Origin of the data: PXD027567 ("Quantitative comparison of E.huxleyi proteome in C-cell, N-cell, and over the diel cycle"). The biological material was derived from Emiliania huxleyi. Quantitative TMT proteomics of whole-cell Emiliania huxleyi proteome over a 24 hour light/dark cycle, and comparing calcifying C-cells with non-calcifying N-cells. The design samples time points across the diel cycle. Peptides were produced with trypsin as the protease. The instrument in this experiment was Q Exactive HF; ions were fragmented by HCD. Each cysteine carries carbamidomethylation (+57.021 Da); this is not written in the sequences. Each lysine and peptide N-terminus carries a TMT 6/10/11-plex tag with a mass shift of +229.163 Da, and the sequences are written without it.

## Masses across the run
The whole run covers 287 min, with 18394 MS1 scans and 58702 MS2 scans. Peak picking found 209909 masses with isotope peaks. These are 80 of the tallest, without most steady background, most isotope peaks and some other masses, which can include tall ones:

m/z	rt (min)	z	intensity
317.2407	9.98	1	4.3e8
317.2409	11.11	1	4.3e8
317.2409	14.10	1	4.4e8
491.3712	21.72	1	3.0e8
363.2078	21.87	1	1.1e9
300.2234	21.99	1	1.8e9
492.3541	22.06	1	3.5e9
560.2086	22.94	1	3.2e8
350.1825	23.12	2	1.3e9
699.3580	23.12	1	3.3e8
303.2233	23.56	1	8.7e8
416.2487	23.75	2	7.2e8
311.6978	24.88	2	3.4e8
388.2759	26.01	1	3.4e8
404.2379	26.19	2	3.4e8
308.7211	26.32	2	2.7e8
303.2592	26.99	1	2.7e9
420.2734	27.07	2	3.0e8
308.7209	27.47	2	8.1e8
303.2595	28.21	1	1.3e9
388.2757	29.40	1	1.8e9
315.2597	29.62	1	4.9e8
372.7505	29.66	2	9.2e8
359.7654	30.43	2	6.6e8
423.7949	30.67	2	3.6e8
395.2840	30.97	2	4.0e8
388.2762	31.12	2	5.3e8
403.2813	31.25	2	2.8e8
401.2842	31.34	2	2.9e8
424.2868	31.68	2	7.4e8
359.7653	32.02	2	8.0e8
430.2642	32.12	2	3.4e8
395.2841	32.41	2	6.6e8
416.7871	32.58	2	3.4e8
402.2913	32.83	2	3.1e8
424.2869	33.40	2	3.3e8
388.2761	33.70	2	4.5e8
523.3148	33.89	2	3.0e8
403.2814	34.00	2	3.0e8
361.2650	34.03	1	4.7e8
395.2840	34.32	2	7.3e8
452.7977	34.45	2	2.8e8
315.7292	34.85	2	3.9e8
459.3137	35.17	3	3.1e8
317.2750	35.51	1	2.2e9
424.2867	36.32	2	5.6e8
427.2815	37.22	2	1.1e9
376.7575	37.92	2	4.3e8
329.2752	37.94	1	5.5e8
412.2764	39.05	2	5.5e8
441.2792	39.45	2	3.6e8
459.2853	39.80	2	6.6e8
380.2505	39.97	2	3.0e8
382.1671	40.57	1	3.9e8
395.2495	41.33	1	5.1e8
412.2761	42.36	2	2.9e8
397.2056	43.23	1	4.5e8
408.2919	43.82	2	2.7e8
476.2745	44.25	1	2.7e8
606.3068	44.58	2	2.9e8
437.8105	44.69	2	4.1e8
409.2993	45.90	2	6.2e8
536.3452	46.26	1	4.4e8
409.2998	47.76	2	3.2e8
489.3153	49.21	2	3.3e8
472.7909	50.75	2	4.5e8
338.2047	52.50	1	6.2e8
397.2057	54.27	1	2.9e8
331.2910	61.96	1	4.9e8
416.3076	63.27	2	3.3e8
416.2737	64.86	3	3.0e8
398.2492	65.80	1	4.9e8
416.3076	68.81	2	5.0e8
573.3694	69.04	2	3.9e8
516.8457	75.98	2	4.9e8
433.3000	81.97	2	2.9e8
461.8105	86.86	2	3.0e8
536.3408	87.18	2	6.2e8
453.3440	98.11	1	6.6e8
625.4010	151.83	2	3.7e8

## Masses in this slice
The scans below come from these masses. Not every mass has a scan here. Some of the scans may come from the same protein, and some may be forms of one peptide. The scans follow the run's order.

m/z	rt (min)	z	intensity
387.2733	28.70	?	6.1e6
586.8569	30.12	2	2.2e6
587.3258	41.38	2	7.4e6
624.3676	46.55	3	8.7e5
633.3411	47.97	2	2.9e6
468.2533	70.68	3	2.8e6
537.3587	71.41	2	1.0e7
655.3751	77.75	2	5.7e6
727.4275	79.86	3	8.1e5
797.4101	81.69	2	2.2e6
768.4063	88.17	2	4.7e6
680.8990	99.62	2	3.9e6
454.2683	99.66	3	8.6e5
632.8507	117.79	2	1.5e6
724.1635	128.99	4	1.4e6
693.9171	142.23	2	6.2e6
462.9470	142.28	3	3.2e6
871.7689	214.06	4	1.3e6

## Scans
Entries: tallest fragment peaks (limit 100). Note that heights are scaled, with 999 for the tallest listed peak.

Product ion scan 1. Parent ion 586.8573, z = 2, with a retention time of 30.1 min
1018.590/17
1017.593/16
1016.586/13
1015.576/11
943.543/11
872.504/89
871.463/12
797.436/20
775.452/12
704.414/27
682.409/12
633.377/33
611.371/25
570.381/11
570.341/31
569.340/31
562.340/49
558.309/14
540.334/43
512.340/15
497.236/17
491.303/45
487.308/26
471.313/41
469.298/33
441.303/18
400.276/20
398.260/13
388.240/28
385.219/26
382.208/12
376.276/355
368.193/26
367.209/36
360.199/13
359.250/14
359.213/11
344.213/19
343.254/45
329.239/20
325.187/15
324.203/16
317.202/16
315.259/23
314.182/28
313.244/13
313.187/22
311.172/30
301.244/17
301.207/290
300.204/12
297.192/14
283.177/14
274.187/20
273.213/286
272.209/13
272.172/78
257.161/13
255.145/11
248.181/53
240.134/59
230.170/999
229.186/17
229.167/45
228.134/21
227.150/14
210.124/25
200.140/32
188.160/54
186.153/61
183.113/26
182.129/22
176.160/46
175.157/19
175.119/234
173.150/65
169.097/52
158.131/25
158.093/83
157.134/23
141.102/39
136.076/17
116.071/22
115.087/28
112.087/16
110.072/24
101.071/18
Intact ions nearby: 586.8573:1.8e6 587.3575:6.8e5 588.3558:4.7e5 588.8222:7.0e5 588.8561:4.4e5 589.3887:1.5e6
Top hit: APAAAADK (0.99)
Source protein: 26S proteasome non-ATPase regulatory subunit 2 homolog (EMIHUDRAFT_464026, R1EFA9)
Fragment ions: 230.170 -> whole tag, 240.134 -> internal PAA, 273.213 -> a1, 301.207 -> b1, 311.172 -> internal PAAA, 359.250 -> y1-NH3, 376.276 -> y1, 382.208 -> internal PAAAA, 398.260 -> b2, 441.303 -> a3, 469.298 -> b3, 491.303 -> y2, 497.236 -> internal PAAAAD, 512.340 -> a4, 540.334 -> b4, 562.340 -> y3, 611.371 -> b5, 633.377 -> y4, 682.409 -> b6, 704.414 -> y5, 775.452 -> y6, 797.436 -> b7, 872.504 -> y7

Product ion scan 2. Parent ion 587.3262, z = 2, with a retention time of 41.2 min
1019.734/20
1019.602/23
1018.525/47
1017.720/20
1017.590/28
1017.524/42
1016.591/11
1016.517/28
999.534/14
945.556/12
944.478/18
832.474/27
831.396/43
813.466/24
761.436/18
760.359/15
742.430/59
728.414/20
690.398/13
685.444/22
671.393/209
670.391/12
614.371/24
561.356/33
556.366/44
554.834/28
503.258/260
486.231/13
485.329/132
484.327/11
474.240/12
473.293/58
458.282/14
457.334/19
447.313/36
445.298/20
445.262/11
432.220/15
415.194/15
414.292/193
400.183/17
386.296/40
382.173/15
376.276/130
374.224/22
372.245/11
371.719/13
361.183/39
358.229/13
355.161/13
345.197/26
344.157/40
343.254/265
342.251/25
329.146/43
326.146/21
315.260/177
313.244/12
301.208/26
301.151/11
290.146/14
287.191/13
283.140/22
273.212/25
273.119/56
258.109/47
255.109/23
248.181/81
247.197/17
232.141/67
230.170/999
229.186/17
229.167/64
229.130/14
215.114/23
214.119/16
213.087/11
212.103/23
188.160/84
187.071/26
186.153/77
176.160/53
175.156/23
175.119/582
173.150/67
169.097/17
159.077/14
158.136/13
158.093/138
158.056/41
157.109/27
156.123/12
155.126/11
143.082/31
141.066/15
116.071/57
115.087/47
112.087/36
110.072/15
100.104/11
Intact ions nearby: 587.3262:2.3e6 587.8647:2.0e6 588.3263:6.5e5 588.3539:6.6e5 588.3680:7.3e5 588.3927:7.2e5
Top hit: LAAADAAADR (0.99)
Source protein: 26S proteasome non-ATPase regulatory subunit 2 homolog (EMIHUDRAFT_464026, R1EFA9)
Fragment ions: 112.087 -> R-NH3 immonium, 115.087 -> internal AA-CO, 143.082 -> internal AA, 157.109 -> y1-H2O, 158.093 -> y1-NH3, 159.077 -> internal AD-CO, 175.119 -> y1, 187.071 -> internal AD, 214.119 -> internal AAA, 230.170 -> whole tag, 258.109 -> internal AAD, 273.119 -> y2-NH3, 290.146 -> y2, 315.260 -> a1, 329.146 -> internal AAAD, 343.254 -> b1, 344.157 -> y3-NH3, 361.183 -> y3, 386.296 -> a2, 414.292 -> b2, 415.194 -> y4-NH3, 432.220 -> y4, 457.334 -> a3, 485.329 -> b3, 486.231 -> y5-NH3, 503.258 -> y5, 556.366 -> b4, 671.393 -> b5, 742.430 -> b6, 760.359 -> y8, 813.466 -> b7, 831.396 -> y9, 999.534 -> b9

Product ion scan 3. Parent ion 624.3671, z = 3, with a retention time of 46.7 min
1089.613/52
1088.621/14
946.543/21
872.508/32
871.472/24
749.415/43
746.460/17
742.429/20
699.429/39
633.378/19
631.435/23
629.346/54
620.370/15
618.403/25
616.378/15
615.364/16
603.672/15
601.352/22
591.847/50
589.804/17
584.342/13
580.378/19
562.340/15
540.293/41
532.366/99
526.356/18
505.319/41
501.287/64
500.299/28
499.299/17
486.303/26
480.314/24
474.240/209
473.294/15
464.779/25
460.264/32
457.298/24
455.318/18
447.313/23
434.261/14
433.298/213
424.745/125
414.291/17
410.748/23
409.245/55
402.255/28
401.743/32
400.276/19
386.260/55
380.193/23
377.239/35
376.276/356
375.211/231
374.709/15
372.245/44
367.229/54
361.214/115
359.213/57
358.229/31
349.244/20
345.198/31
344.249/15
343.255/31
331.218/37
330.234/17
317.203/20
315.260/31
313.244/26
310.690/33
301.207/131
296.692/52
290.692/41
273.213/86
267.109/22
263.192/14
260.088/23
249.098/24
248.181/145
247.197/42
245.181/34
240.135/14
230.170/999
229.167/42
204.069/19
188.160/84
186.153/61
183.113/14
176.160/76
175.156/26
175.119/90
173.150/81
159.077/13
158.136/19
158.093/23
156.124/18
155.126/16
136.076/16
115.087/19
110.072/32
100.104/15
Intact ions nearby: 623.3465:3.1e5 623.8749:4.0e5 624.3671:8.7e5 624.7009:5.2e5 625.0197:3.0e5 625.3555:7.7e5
Against scan 1, the neutral mass is about 698.38 Da heavier. Shared peaks include scan 1's y1, y3, y4 and y7.
Top hit: EDPKAPAAAADK (0.99)
Source protein: 26S proteasome non-ATPase regulatory subunit 2 homolog (EMIHUDRAFT_464026, R1EFA9)
Fragment ions: 230.170 -> whole tag, 331.218 -> a1, 359.213 -> b1, 376.276 -> y1, 464.779 -> b4²⁺, 473.294 -> y2-H2O, 474.240 -> b2, 500.299 -> b5²⁺, 562.340 -> y3, 584.342 -> b7²⁺, 615.364 -> y4-H2O, 633.378 -> y4, 699.429 -> y10²⁺, 872.508 -> y7

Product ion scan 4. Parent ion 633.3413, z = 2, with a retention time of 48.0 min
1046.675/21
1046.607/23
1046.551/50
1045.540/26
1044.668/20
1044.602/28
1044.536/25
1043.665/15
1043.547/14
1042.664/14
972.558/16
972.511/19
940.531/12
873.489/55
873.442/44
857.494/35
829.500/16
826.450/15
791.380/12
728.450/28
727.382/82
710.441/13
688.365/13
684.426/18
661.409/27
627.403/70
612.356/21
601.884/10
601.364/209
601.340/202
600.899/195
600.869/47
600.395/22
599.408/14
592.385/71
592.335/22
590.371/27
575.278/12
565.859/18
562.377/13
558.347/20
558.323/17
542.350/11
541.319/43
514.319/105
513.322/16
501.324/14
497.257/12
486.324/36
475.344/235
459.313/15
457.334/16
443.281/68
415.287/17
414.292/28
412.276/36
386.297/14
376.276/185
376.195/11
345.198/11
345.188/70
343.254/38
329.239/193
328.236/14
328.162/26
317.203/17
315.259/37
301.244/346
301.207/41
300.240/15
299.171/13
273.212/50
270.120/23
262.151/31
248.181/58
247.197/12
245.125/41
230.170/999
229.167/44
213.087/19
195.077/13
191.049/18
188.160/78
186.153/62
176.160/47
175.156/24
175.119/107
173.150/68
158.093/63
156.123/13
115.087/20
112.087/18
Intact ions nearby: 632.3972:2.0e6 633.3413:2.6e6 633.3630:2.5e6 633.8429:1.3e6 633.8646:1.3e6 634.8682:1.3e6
Top hit: VNALTEM[+15.9949]SR (0.95)
Source protein: 26S proteasome non-ATPase regulatory subunit 2 homolog (EMIHUDRAFT_464026, R1EFA9)
Fragment ions: 112.087 -> R-NH3 immonium, 158.093 -> y1-NH3, 175.119 -> y1, 230.170 -> whole tag, 245.125 -> y2-NH3, 262.151 -> y2, 299.171 -> internal NAL, 301.244 -> a1, 329.239 -> b1, 345.188 -> y3-CH4SO, 415.287 -> a2, 443.281 -> b2, 486.324 -> a3, 514.319 -> b3, 575.278 -> y5-CH4SO, 599.408 -> a4, 601.340 -> parent-CH4SO²⁺, 627.403 -> b4, 688.365 -> y6-CH4SO, 710.441 -> b5-H2O, 728.450 -> b5, 829.500 -> a6, 857.494 -> b6, 873.442 -> y8-CH4SO, 940.531 -> b7-CH4SO

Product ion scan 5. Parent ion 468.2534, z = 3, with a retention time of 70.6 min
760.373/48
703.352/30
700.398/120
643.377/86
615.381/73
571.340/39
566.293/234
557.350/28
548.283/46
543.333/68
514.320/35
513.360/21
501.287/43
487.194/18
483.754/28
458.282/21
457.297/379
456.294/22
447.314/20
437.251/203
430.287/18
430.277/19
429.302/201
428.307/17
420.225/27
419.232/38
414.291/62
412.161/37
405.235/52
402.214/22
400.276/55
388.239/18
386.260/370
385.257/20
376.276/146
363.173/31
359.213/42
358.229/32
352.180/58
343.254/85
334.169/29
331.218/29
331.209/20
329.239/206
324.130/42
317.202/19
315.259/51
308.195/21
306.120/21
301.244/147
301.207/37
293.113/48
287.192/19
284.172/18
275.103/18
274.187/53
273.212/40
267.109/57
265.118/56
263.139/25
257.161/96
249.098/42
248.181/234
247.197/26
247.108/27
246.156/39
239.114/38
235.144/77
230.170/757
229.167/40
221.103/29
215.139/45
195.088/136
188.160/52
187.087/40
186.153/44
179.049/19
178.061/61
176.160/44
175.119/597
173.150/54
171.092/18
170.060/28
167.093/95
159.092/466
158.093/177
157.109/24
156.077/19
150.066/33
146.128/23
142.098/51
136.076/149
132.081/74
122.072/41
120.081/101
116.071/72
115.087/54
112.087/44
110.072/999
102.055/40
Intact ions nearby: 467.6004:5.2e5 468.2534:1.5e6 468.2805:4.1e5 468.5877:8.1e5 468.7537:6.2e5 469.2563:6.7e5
Top hit: VGAWGHEYVR (0.99)
Source protein: 26S proteasome non-ATPase regulatory subunit 2 homolog (EMIHUDRAFT_464026, R1EFA9)
Fragment ions: 102.055 -> E immonium, 110.072 -> H immonium, 112.087 -> R-NH3 immonium, 136.076 -> Y immonium, 157.109 -> y1-H2O, 158.093 -> y1-NH3, 159.092 -> W immonium, 167.093 -> internal GH-CO, 175.119 -> y1, 195.088 -> internal GH, 230.170 -> whole tag, 235.144 -> internal YV-CO, 239.114 -> internal HE-CO, 249.098 -> internal HE-H2O, 257.161 -> y2-NH3, 263.139 -> internal YV, 265.118 -> internal EY-CO, 267.109 -> internal HE, 274.187 -> y2, 275.103 -> internal EY-H2O, 293.113 -> internal EY, 301.244 -> a1, 306.120 -> internal GHE-H2O, 324.130 -> internal GHE, 329.239 -> b1, 352.180 -> y5²⁺, 386.260 -> b2, 419.232 -> b6²⁺, 420.225 -> y3-NH3, 429.302 -> a3, 437.251 -> y3, 457.297 -> b3, 483.754 -> b7²⁺, 487.194 -> internal GHEY, 548.283 -> y4-H2O, 566.293 -> y4, 615.381 -> a4, 643.377 -> b4, 700.398 -> b5, 703.352 -> y5, 760.373 -> y6

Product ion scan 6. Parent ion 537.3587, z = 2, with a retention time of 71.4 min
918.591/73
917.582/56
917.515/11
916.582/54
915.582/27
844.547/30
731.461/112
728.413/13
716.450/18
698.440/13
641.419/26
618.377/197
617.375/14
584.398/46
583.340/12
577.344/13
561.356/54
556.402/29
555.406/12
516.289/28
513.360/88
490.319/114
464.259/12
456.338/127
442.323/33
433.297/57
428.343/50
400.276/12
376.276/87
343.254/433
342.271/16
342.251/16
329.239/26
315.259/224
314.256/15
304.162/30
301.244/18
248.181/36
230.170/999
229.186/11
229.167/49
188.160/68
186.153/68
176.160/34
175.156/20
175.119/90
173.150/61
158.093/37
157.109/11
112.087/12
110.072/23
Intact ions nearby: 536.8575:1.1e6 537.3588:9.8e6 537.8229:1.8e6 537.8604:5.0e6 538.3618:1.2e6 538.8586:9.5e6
Top hit: LIGAGGK (0.99)
Source protein: 26S proteasome non-ATPase regulatory subunit 2 homolog (EMIHUDRAFT_464026, R1EFA9)
Fragment ions: 230.170 -> whole tag, 315.259 -> a1, 343.254 -> b1, 376.276 -> y1, 428.343 -> a2, 433.297 -> y2, 456.338 -> b2, 490.319 -> y3, 513.360 -> b3, 556.402 -> a4, 561.356 -> y4, 584.398 -> b4, 618.377 -> y5, 641.419 -> b5, 698.440 -> b6, 731.461 -> y6

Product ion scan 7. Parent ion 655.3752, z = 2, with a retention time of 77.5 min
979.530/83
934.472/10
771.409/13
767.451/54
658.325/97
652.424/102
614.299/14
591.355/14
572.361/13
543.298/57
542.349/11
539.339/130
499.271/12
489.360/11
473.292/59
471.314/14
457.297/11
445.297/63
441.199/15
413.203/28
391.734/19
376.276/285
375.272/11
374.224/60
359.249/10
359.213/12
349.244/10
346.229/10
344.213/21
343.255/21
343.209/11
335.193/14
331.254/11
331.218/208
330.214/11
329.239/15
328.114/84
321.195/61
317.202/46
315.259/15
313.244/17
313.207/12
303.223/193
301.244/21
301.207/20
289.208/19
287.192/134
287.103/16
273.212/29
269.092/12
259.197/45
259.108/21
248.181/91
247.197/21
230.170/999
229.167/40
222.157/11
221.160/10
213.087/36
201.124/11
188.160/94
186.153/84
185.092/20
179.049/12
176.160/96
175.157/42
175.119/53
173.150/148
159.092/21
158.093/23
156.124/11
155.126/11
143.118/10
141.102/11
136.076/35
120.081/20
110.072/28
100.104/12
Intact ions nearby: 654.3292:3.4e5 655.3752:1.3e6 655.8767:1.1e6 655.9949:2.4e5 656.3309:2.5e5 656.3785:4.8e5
Top hit: TPDDIYK (0.95)
Source protein: 26S proteasome non-ATPase regulatory subunit 2 homolog (EMIHUDRAFT_464026, R1EFA9)
Fragment ions: 136.076 -> Y immonium, 230.170 -> whole tag, 303.223 -> a1, 328.114 -> internal PDD, 331.218 -> b1, 359.249 -> y1-NH3, 376.276 -> y1, 441.199 -> internal PDDI, 539.339 -> y2, 543.298 -> b3, 652.424 -> y3, 658.325 -> b4, 767.451 -> y4, 771.409 -> b5, 934.472 -> b6, 979.530 -> y6

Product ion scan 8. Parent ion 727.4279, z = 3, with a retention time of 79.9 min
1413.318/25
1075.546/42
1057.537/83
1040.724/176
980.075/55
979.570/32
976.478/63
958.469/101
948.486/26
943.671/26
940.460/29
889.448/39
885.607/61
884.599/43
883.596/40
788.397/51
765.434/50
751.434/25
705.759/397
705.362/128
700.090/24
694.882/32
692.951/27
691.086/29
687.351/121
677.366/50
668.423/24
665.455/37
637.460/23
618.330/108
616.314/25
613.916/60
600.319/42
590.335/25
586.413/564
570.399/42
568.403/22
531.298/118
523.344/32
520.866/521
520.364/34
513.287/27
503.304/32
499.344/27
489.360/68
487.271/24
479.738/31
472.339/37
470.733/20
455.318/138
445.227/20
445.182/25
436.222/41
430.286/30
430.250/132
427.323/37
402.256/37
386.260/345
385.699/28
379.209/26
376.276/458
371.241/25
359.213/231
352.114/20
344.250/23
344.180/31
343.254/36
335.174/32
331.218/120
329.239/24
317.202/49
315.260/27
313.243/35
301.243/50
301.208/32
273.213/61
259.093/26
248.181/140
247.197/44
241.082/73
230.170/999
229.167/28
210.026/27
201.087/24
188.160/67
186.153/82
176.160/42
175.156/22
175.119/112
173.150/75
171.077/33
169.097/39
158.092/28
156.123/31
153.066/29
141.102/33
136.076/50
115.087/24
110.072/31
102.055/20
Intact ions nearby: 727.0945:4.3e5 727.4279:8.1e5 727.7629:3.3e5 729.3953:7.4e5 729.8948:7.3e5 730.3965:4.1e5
Top hit: EATSSM[+15.9949]TSVPKPLK picked at isotope +1 (0.99)
Source protein: 26S proteasome non-ATPase regulatory subunit 2 homolog (EMIHUDRAFT_464026, R1EFA9)
Fragment ions: 102.055 -> E immonium, 230.170 -> whole tag, 331.218 -> a1, 359.213 -> b1, 376.276 -> y1, 402.256 -> a2, 430.250 -> b2, 472.339 -> y4²⁺, 489.360 -> y2, 503.304 -> a3, 513.287 -> b3-H2O, 520.866 -> y5²⁺, 531.298 -> b3, 568.403 -> y3-H2O, 570.399 -> y6²⁺, 586.413 -> y3, 590.335 -> a4, 600.319 -> b4-H2O, 613.916 -> y7²⁺, 618.330 -> b4, 665.455 -> internal PKPL, 677.366 -> a5, 687.351 -> b5-H2O, 705.362 -> b5, 705.759 -> parent-CH4SO³⁺, 788.397 -> b6-CH4SO, 889.448 -> b7-CH4SO, 943.671 -> y4, 976.478 -> b8-CH4SO, 1040.724 -> y5, 1075.546 -> b9-CH4SO

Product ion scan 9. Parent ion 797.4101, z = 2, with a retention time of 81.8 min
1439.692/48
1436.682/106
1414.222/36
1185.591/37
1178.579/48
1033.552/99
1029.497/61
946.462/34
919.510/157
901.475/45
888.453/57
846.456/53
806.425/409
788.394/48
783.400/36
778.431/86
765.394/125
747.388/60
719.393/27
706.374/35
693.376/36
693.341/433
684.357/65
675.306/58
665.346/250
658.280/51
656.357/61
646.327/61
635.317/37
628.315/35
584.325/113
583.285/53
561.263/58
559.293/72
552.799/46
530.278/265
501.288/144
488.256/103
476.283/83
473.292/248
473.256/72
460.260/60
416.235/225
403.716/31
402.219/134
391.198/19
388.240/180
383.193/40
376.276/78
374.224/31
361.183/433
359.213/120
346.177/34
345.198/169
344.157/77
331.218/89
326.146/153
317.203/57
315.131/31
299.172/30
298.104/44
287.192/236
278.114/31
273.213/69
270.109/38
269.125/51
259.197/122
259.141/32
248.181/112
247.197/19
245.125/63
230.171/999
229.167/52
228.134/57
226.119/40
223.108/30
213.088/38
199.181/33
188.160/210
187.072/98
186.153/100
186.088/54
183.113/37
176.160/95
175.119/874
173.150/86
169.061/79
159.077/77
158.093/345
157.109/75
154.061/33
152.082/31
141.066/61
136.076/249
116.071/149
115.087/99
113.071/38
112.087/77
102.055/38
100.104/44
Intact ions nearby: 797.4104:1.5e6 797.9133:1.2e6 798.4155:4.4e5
Top hit: EEASLETESLTR (0.55)
Source protein: 26S proteasome non-ATPase regulatory subunit 2 homolog (EMIHUDRAFT_464026, R1EFA9), if the peptide is right
Fragment ions: 102.055 -> E immonium, 112.087 -> R-NH3 immonium, 157.109 -> y1-H2O, 158.093 -> y1-NH3, 175.119 -> y1, 230.171 -> whole tag, 259.141 -> y2-NH3, 331.218 -> a1, 359.213 -> b1, 460.260 -> a2, 476.283 -> y4, 488.256 -> b2, 559.293 -> b3, 628.315 -> b4-H2O, 646.327 -> b4, 706.374 -> y6, 888.453 -> b6

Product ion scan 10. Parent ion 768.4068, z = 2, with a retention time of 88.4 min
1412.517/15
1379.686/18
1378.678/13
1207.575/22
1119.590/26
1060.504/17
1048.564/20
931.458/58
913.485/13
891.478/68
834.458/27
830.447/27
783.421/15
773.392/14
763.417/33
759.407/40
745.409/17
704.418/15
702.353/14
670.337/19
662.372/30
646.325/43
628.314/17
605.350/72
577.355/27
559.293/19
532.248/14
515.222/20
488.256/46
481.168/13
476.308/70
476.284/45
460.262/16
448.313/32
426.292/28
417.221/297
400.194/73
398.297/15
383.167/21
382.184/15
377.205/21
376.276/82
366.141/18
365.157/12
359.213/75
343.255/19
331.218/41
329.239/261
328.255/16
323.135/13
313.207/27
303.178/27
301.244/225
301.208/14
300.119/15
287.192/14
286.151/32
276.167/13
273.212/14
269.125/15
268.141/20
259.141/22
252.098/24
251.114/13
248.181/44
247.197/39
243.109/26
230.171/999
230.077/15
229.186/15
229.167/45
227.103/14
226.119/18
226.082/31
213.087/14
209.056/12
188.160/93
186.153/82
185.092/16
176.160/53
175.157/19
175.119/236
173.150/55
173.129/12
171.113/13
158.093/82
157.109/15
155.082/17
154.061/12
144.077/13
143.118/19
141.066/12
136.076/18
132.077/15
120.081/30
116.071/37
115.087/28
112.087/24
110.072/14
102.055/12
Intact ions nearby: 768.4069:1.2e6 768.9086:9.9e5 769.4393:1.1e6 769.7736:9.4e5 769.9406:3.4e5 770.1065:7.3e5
Top hit: EEASLATESLTR (0.90)
Source protein: a variant or close relative of 26S proteasome non-ATPase regulatory subunit 2 homolog (EMIHUDRAFT_464026, R1EFA9)
Fragment ions: 102.055 -> E immonium, 112.087 -> R-NH3 immonium, 157.109 -> y1-H2O, 158.093 -> y1-NH3, 175.119 -> y1, 230.171 -> whole tag, 259.141 -> y2-NH3, 276.167 -> y2, 331.218 -> a1, 359.213 -> b1, 460.262 -> a2, 476.284 -> y4, 488.256 -> b2, 559.293 -> b3, 628.314 -> b4-H2O, 646.325 -> b4, 759.407 -> b5, 830.447 -> b6, 913.485 -> b7-H2O, 1048.564 -> y10

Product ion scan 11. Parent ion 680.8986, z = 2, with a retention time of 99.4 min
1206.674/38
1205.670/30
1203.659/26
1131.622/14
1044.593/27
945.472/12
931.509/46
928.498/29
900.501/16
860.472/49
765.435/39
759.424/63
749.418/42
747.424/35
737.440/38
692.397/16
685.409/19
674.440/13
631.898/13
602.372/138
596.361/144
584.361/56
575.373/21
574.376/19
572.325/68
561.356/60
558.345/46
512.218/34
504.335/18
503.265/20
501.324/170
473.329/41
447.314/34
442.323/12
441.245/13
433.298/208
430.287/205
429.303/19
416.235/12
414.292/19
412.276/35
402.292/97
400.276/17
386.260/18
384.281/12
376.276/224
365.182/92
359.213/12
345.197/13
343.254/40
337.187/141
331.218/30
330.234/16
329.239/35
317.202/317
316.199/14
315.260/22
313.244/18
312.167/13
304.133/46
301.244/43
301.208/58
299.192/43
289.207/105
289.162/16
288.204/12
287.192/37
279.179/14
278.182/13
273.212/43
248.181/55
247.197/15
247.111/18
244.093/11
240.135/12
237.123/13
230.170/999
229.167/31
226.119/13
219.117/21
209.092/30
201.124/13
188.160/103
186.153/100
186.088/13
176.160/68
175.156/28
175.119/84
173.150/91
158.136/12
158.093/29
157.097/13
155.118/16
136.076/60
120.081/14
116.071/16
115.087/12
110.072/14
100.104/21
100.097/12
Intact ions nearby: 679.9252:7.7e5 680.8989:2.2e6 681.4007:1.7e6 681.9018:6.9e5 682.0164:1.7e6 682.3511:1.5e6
Top hit: SLATYYGK (0.99)
Source protein: 26S proteasome non-ATPase regulatory subunit 2 homolog (EMIHUDRAFT_464026, R1EFA9)
Fragment ions: 136.076 -> Y immonium, 230.170 -> whole tag, 289.207 -> a1, 317.202 -> b1, 376.276 -> y1, 402.292 -> a2, 412.276 -> b2-H2O, 430.287 -> b2, 433.298 -> y2, 473.329 -> a3, 501.324 -> b3, 574.376 -> a4, 584.361 -> b4-H2O, 596.361 -> y3, 602.372 -> b4, 737.440 -> a5, 747.424 -> b5-H2O, 759.424 -> y4, 765.435 -> b5, 860.472 -> y5, 900.501 -> a6, 928.498 -> b6, 931.509 -> y6, 1044.593 -> y7

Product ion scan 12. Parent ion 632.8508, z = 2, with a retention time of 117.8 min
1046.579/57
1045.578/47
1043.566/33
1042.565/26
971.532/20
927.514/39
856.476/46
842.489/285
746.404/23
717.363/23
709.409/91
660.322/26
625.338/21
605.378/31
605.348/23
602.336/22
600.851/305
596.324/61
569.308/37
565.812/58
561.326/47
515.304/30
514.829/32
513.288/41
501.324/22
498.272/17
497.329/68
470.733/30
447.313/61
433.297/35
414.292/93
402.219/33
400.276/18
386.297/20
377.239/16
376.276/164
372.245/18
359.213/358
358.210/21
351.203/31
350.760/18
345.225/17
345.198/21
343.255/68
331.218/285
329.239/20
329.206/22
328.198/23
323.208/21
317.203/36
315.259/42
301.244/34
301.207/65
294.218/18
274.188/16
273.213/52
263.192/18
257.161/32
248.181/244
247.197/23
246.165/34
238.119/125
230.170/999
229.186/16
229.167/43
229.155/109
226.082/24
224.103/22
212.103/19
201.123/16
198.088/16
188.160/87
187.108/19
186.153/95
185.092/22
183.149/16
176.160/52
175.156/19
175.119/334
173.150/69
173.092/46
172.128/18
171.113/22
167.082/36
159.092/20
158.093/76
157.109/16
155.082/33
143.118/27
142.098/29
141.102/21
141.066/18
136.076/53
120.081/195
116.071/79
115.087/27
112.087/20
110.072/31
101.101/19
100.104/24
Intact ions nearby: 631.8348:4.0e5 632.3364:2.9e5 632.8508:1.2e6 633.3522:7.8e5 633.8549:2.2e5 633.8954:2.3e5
Top hit: EPGM[+15.9949]LFAVR (0.80)
Source protein: 26S proteasome non-ATPase regulatory subunit 2 homolog (EMIHUDRAFT_464026, R1EFA9), if the peptide is right
Fragment ions: 112.087 -> R-NH3 immonium, 120.081 -> F immonium, 157.109 -> y1-H2O, 158.093 -> y1-NH3, 175.119 -> y1, 230.170 -> whole tag, 257.161 -> y2-NH3, 274.188 -> y2, 328.198 -> y3-NH3, 331.218 -> a1, 345.225 -> y3, 359.213 -> b1, 513.288 -> b3, 596.324 -> b4-CH4SO, 600.851 -> parent-CH4SO²⁺, 605.378 -> y5, 660.322 -> b4, 709.409 -> b5-CH4SO, 842.489 -> y8-CH4SO, 856.476 -> b6-CH4SO, 927.514 -> b7-CH4SO

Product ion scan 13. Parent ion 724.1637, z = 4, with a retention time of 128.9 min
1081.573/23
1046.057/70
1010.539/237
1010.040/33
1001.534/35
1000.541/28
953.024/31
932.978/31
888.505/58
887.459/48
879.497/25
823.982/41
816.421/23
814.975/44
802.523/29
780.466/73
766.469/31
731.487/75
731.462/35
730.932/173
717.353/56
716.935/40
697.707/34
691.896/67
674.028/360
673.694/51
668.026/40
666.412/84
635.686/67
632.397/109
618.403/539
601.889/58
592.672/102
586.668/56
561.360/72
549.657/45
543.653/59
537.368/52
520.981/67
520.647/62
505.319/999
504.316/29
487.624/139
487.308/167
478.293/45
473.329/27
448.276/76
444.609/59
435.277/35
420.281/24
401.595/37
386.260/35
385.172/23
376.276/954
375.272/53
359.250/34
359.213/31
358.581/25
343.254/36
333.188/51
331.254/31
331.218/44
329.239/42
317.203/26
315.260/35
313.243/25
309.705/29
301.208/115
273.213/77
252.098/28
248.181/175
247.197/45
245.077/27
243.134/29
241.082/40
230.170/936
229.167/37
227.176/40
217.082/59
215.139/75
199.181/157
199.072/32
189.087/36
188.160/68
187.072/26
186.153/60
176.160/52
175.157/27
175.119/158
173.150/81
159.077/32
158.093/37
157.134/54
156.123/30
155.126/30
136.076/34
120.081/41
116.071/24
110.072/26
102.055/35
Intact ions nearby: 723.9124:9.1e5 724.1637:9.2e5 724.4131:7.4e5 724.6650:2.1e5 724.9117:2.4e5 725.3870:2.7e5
Top hit: KKEEEEVSEEDAALIEK picked at isotope +1 (0.99)
Source protein: 26S proteasome non-ATPase regulatory subunit 2 homolog (EMIHUDRAFT_464026, R1EFA9)
Fragment ions: 102.055 -> E immonium, 159.077 -> internal DA-CO, 187.072 -> internal DA, 189.087 -> internal SE-CO, 199.072 -> internal SE-H2O, 199.181 -> internal LI-CO, 215.139 -> internal IE-CO, 217.082 -> internal SE, 227.176 -> internal LI, 230.170 -> whole tag, 243.134 -> internal IE, 245.077 -> internal ED, 309.705 -> y3²⁺, 358.581 -> b3³⁺, 359.250 -> y1-NH3, 376.276 -> y1, 401.595 -> b4³⁺, 444.609 -> b5³⁺, 487.308 -> y2-H2O, 487.624 -> b6³⁺, 505.319 -> y2, 520.647 -> b7³⁺, 520.981 -> b7³⁺ iso1, 537.368 -> b3²⁺, 549.657 -> b8³⁺, 592.672 -> b9³⁺, 601.889 -> b4²⁺, 618.403 -> y3, 635.686 -> b10³⁺, 666.412 -> b5²⁺, 674.028 -> b11³⁺, 697.707 -> b12³⁺, 730.932 -> b6²⁺, 731.487 -> y4, 780.466 -> b7²⁺, 802.523 -> y5, 814.975 -> b8-H2O²⁺, 823.982 -> b8²⁺, 879.497 -> b9-H2O²⁺, 888.505 -> b9²⁺, 953.024 -> b10²⁺, 1001.534 -> b11-H2O²⁺, 1010.539 -> b11²⁺, 1046.057 -> b12²⁺, 1081.573 -> b13²⁺

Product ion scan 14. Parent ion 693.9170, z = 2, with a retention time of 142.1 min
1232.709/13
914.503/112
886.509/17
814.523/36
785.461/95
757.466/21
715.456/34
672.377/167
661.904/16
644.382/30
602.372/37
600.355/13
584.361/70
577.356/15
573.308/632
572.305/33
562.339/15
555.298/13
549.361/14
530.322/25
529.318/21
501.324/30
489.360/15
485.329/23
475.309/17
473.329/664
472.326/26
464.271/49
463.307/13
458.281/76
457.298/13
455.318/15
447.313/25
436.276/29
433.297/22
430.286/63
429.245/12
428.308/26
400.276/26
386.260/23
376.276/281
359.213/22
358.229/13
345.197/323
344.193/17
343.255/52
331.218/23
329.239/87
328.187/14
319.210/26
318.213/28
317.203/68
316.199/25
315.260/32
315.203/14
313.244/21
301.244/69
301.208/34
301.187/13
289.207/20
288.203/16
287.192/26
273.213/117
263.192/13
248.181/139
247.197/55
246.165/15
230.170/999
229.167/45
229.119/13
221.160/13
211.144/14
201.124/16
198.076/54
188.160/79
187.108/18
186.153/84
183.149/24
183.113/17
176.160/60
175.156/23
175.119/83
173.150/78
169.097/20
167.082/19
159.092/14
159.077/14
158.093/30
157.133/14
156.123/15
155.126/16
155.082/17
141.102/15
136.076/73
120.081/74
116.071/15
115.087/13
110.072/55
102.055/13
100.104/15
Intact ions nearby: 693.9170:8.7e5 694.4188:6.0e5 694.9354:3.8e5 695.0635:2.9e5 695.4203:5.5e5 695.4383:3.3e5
Top hit: DLDVLEPK (0.99)
Source protein: 26S proteasome non-ATPase regulatory subunit 2 homolog (EMIHUDRAFT_464026, R1EFA9)
Fragment ions: 102.055 -> E immonium, 201.124 -> internal LD-CO, 229.119 -> internal LD, 230.170 -> whole tag, 317.203 -> a1, 328.187 -> internal LDV, 345.197 -> b1, 358.229 -> y4²⁺, 376.276 -> y1, 430.286 -> a2, 455.318 -> y2-H2O, 458.281 -> b2, 473.329 -> y2, 555.298 -> b3-H2O, 573.308 -> b3, 584.361 -> y3-H2O, 602.372 -> y3, 644.382 -> a4, 672.377 -> b4, 715.456 -> y4, 757.466 -> a5, 785.461 -> b5, 814.523 -> y5, 886.509 -> a6, 914.503 -> b6

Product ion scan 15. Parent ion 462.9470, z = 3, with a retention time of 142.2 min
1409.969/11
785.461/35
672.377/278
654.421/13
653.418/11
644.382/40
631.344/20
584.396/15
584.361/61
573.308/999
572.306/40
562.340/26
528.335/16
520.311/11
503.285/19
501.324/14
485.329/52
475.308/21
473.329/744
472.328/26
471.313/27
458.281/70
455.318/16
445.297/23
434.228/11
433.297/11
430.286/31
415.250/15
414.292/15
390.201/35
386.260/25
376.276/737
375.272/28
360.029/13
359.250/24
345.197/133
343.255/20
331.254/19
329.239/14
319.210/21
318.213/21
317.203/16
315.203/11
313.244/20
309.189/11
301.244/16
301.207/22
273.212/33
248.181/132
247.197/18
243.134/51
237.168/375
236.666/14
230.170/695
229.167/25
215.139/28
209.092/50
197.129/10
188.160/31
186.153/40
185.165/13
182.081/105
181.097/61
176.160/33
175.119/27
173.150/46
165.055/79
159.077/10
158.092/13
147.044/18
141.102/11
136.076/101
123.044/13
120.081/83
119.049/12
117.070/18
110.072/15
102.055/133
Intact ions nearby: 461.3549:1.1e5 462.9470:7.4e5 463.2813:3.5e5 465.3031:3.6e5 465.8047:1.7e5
The same neutral mass as scan 14, at another charge and at about the same time. Shared peaks include that scan's b1, b2, b3, b4, b5, y1 and y2.
Top hit: DLDVLEPK (0.99)
Source protein: 26S proteasome non-ATPase regulatory subunit 2 homolog (EMIHUDRAFT_464026, R1EFA9)
Fragment ions: 102.055 -> E immonium, 215.139 -> internal LE-CO, 230.170 -> whole tag, 237.168 -> y2²⁺, 243.134 -> internal LE, 317.203 -> a1, 345.197 -> b1, 359.250 -> y1-NH3, 376.276 -> y1, 430.286 -> a2, 455.318 -> y2-H2O, 458.281 -> b2, 473.329 -> y2, 573.308 -> b3, 584.361 -> y3-H2O, 644.382 -> a4, 672.377 -> b4, 785.461 -> b5

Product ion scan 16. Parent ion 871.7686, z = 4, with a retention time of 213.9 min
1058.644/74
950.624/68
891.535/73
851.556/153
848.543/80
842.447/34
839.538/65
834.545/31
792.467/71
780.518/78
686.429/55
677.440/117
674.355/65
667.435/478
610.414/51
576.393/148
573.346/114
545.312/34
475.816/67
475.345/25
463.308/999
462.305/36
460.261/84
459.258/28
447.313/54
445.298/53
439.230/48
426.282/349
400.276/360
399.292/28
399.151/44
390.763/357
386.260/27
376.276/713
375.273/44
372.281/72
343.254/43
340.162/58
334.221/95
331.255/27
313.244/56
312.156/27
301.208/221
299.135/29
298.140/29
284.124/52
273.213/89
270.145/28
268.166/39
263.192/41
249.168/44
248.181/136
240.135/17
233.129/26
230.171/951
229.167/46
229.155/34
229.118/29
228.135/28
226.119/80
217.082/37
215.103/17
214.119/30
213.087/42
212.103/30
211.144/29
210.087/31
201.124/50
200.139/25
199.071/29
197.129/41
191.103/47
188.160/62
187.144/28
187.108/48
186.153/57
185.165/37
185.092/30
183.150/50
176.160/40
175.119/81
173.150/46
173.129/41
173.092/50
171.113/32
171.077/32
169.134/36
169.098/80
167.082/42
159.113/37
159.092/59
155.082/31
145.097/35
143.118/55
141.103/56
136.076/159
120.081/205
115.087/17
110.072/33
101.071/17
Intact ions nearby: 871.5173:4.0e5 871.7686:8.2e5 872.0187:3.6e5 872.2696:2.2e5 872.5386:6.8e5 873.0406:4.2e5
Top hit: AVPLGLAVLSTSKPQNVNGTSVVDTLSK picked at isotope +1 (0.95)
Source protein: 26S proteasome non-ATPase regulatory subunit 2 homolog (EMIHUDRAFT_464026, R1EFA9)
Fragment ions: 101.071 -> Q immonium, 143.118 -> internal LG-CO, 159.113 -> internal SV-CO, 169.098 -> internal SV-H2O, 169.134 -> internal VP-CO, 171.113 -> internal LG, 173.129 -> internal LS-CO, 183.150 -> internal PL-CO, 187.108 -> internal SV, 197.129 -> internal VP, 199.071 -> internal DT-H2O, 201.124 -> internal LS, 211.144 -> internal PL, 214.119 -> internal NV, 215.103 -> internal VD, 217.082 -> internal DT, 226.119 -> internal PQ, 230.171 -> whole tag, 268.166 -> internal PLG, 273.213 -> a1, 301.208 -> b1, 340.162 -> internal PQN, 372.281 -> a2, 376.276 -> y1, 400.276 -> b2, 439.230 -> internal PQNV, 445.298 -> y2-H2O, 463.308 -> y2, 576.393 -> y3, 610.414 -> b4, 667.435 -> b5, 677.440 -> y4, 780.518 -> b6, 792.467 -> y5, 839.538 -> b13-H2O²⁺, 848.543 -> b13²⁺, 851.556 -> b7, 891.535 -> y6, 950.624 -> b8, 1058.644 -> b17-H2O²⁺

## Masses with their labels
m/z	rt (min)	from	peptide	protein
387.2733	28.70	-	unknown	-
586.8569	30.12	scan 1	APAAAADK	26S proteasome non-ATPase regulatory subunit 2 homolog (R1EFA9)
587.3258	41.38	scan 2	LAAADAAADR	26S proteasome non-ATPase regulatory subunit 2 homolog (R1EFA9)
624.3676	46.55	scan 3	EDPKAPAAAADK	26S proteasome non-ATPase regulatory subunit 2 homolog (R1EFA9)
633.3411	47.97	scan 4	VNALTEM[+15.9949]SR	26S proteasome non-ATPase regulatory subunit 2 homolog (R1EFA9)
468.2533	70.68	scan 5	VGAWGHEYVR	26S proteasome non-ATPase regulatory subunit 2 homolog (R1EFA9)
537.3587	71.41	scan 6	LIGAGGK	26S proteasome non-ATPase regulatory subunit 2 homolog (R1EFA9)
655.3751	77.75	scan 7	TPDDIYK	26S proteasome non-ATPase regulatory subunit 2 homolog (R1EFA9)
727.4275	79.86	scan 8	EATSSM[+15.9949]TSVPKPLK picked at isotope +1	26S proteasome non-ATPase regulatory subunit 2 homolog (R1EFA9)
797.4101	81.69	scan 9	EEASLETESLTR (uncertain)	26S proteasome non-ATPase regulatory subunit 2 homolog (R1EFA9), if the peptide is right
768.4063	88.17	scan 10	EEASLATESLTR	a variant or close relative of 26S proteasome non-ATPase regulatory subunit 2 homolog (R1EFA9)
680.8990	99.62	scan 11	SLATYYGK	26S proteasome non-ATPase regulatory subunit 2 homolog (R1EFA9)
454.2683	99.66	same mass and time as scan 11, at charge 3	SLATYYGK	26S proteasome non-ATPase regulatory subunit 2 homolog (R1EFA9)
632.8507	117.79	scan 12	EPGM[+15.9949]LFAVR (uncertain)	26S proteasome non-ATPase regulatory subunit 2 homolog (R1EFA9), if the peptide is right
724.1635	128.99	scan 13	KKEEEEVSEEDAALIEK picked at isotope +1	26S proteasome non-ATPase regulatory subunit 2 homolog (R1EFA9)
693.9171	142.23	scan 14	DLDVLEPK	26S proteasome non-ATPase regulatory subunit 2 homolog (R1EFA9)
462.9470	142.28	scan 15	DLDVLEPK	26S proteasome non-ATPase regulatory subunit 2 homolog (R1EFA9)
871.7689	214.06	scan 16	AVPLGLAVLSTSKPQNVNGTSVVDTLSK picked at isotope +1	26S proteasome non-ATPase regulatory subunit 2 homolog (R1EFA9)

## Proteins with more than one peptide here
- Scans 1, 2, 3, 4, 5, 6, 7, 8, 10, 11, 13, 14, 15 and 16: 13 peptides of 26S proteasome non-ATPase regulatory subunit 2 homolog (EMIHUDRAFT_464026, R1EFA9) or of its close relatives. Scans 9 and 12 may belong here too.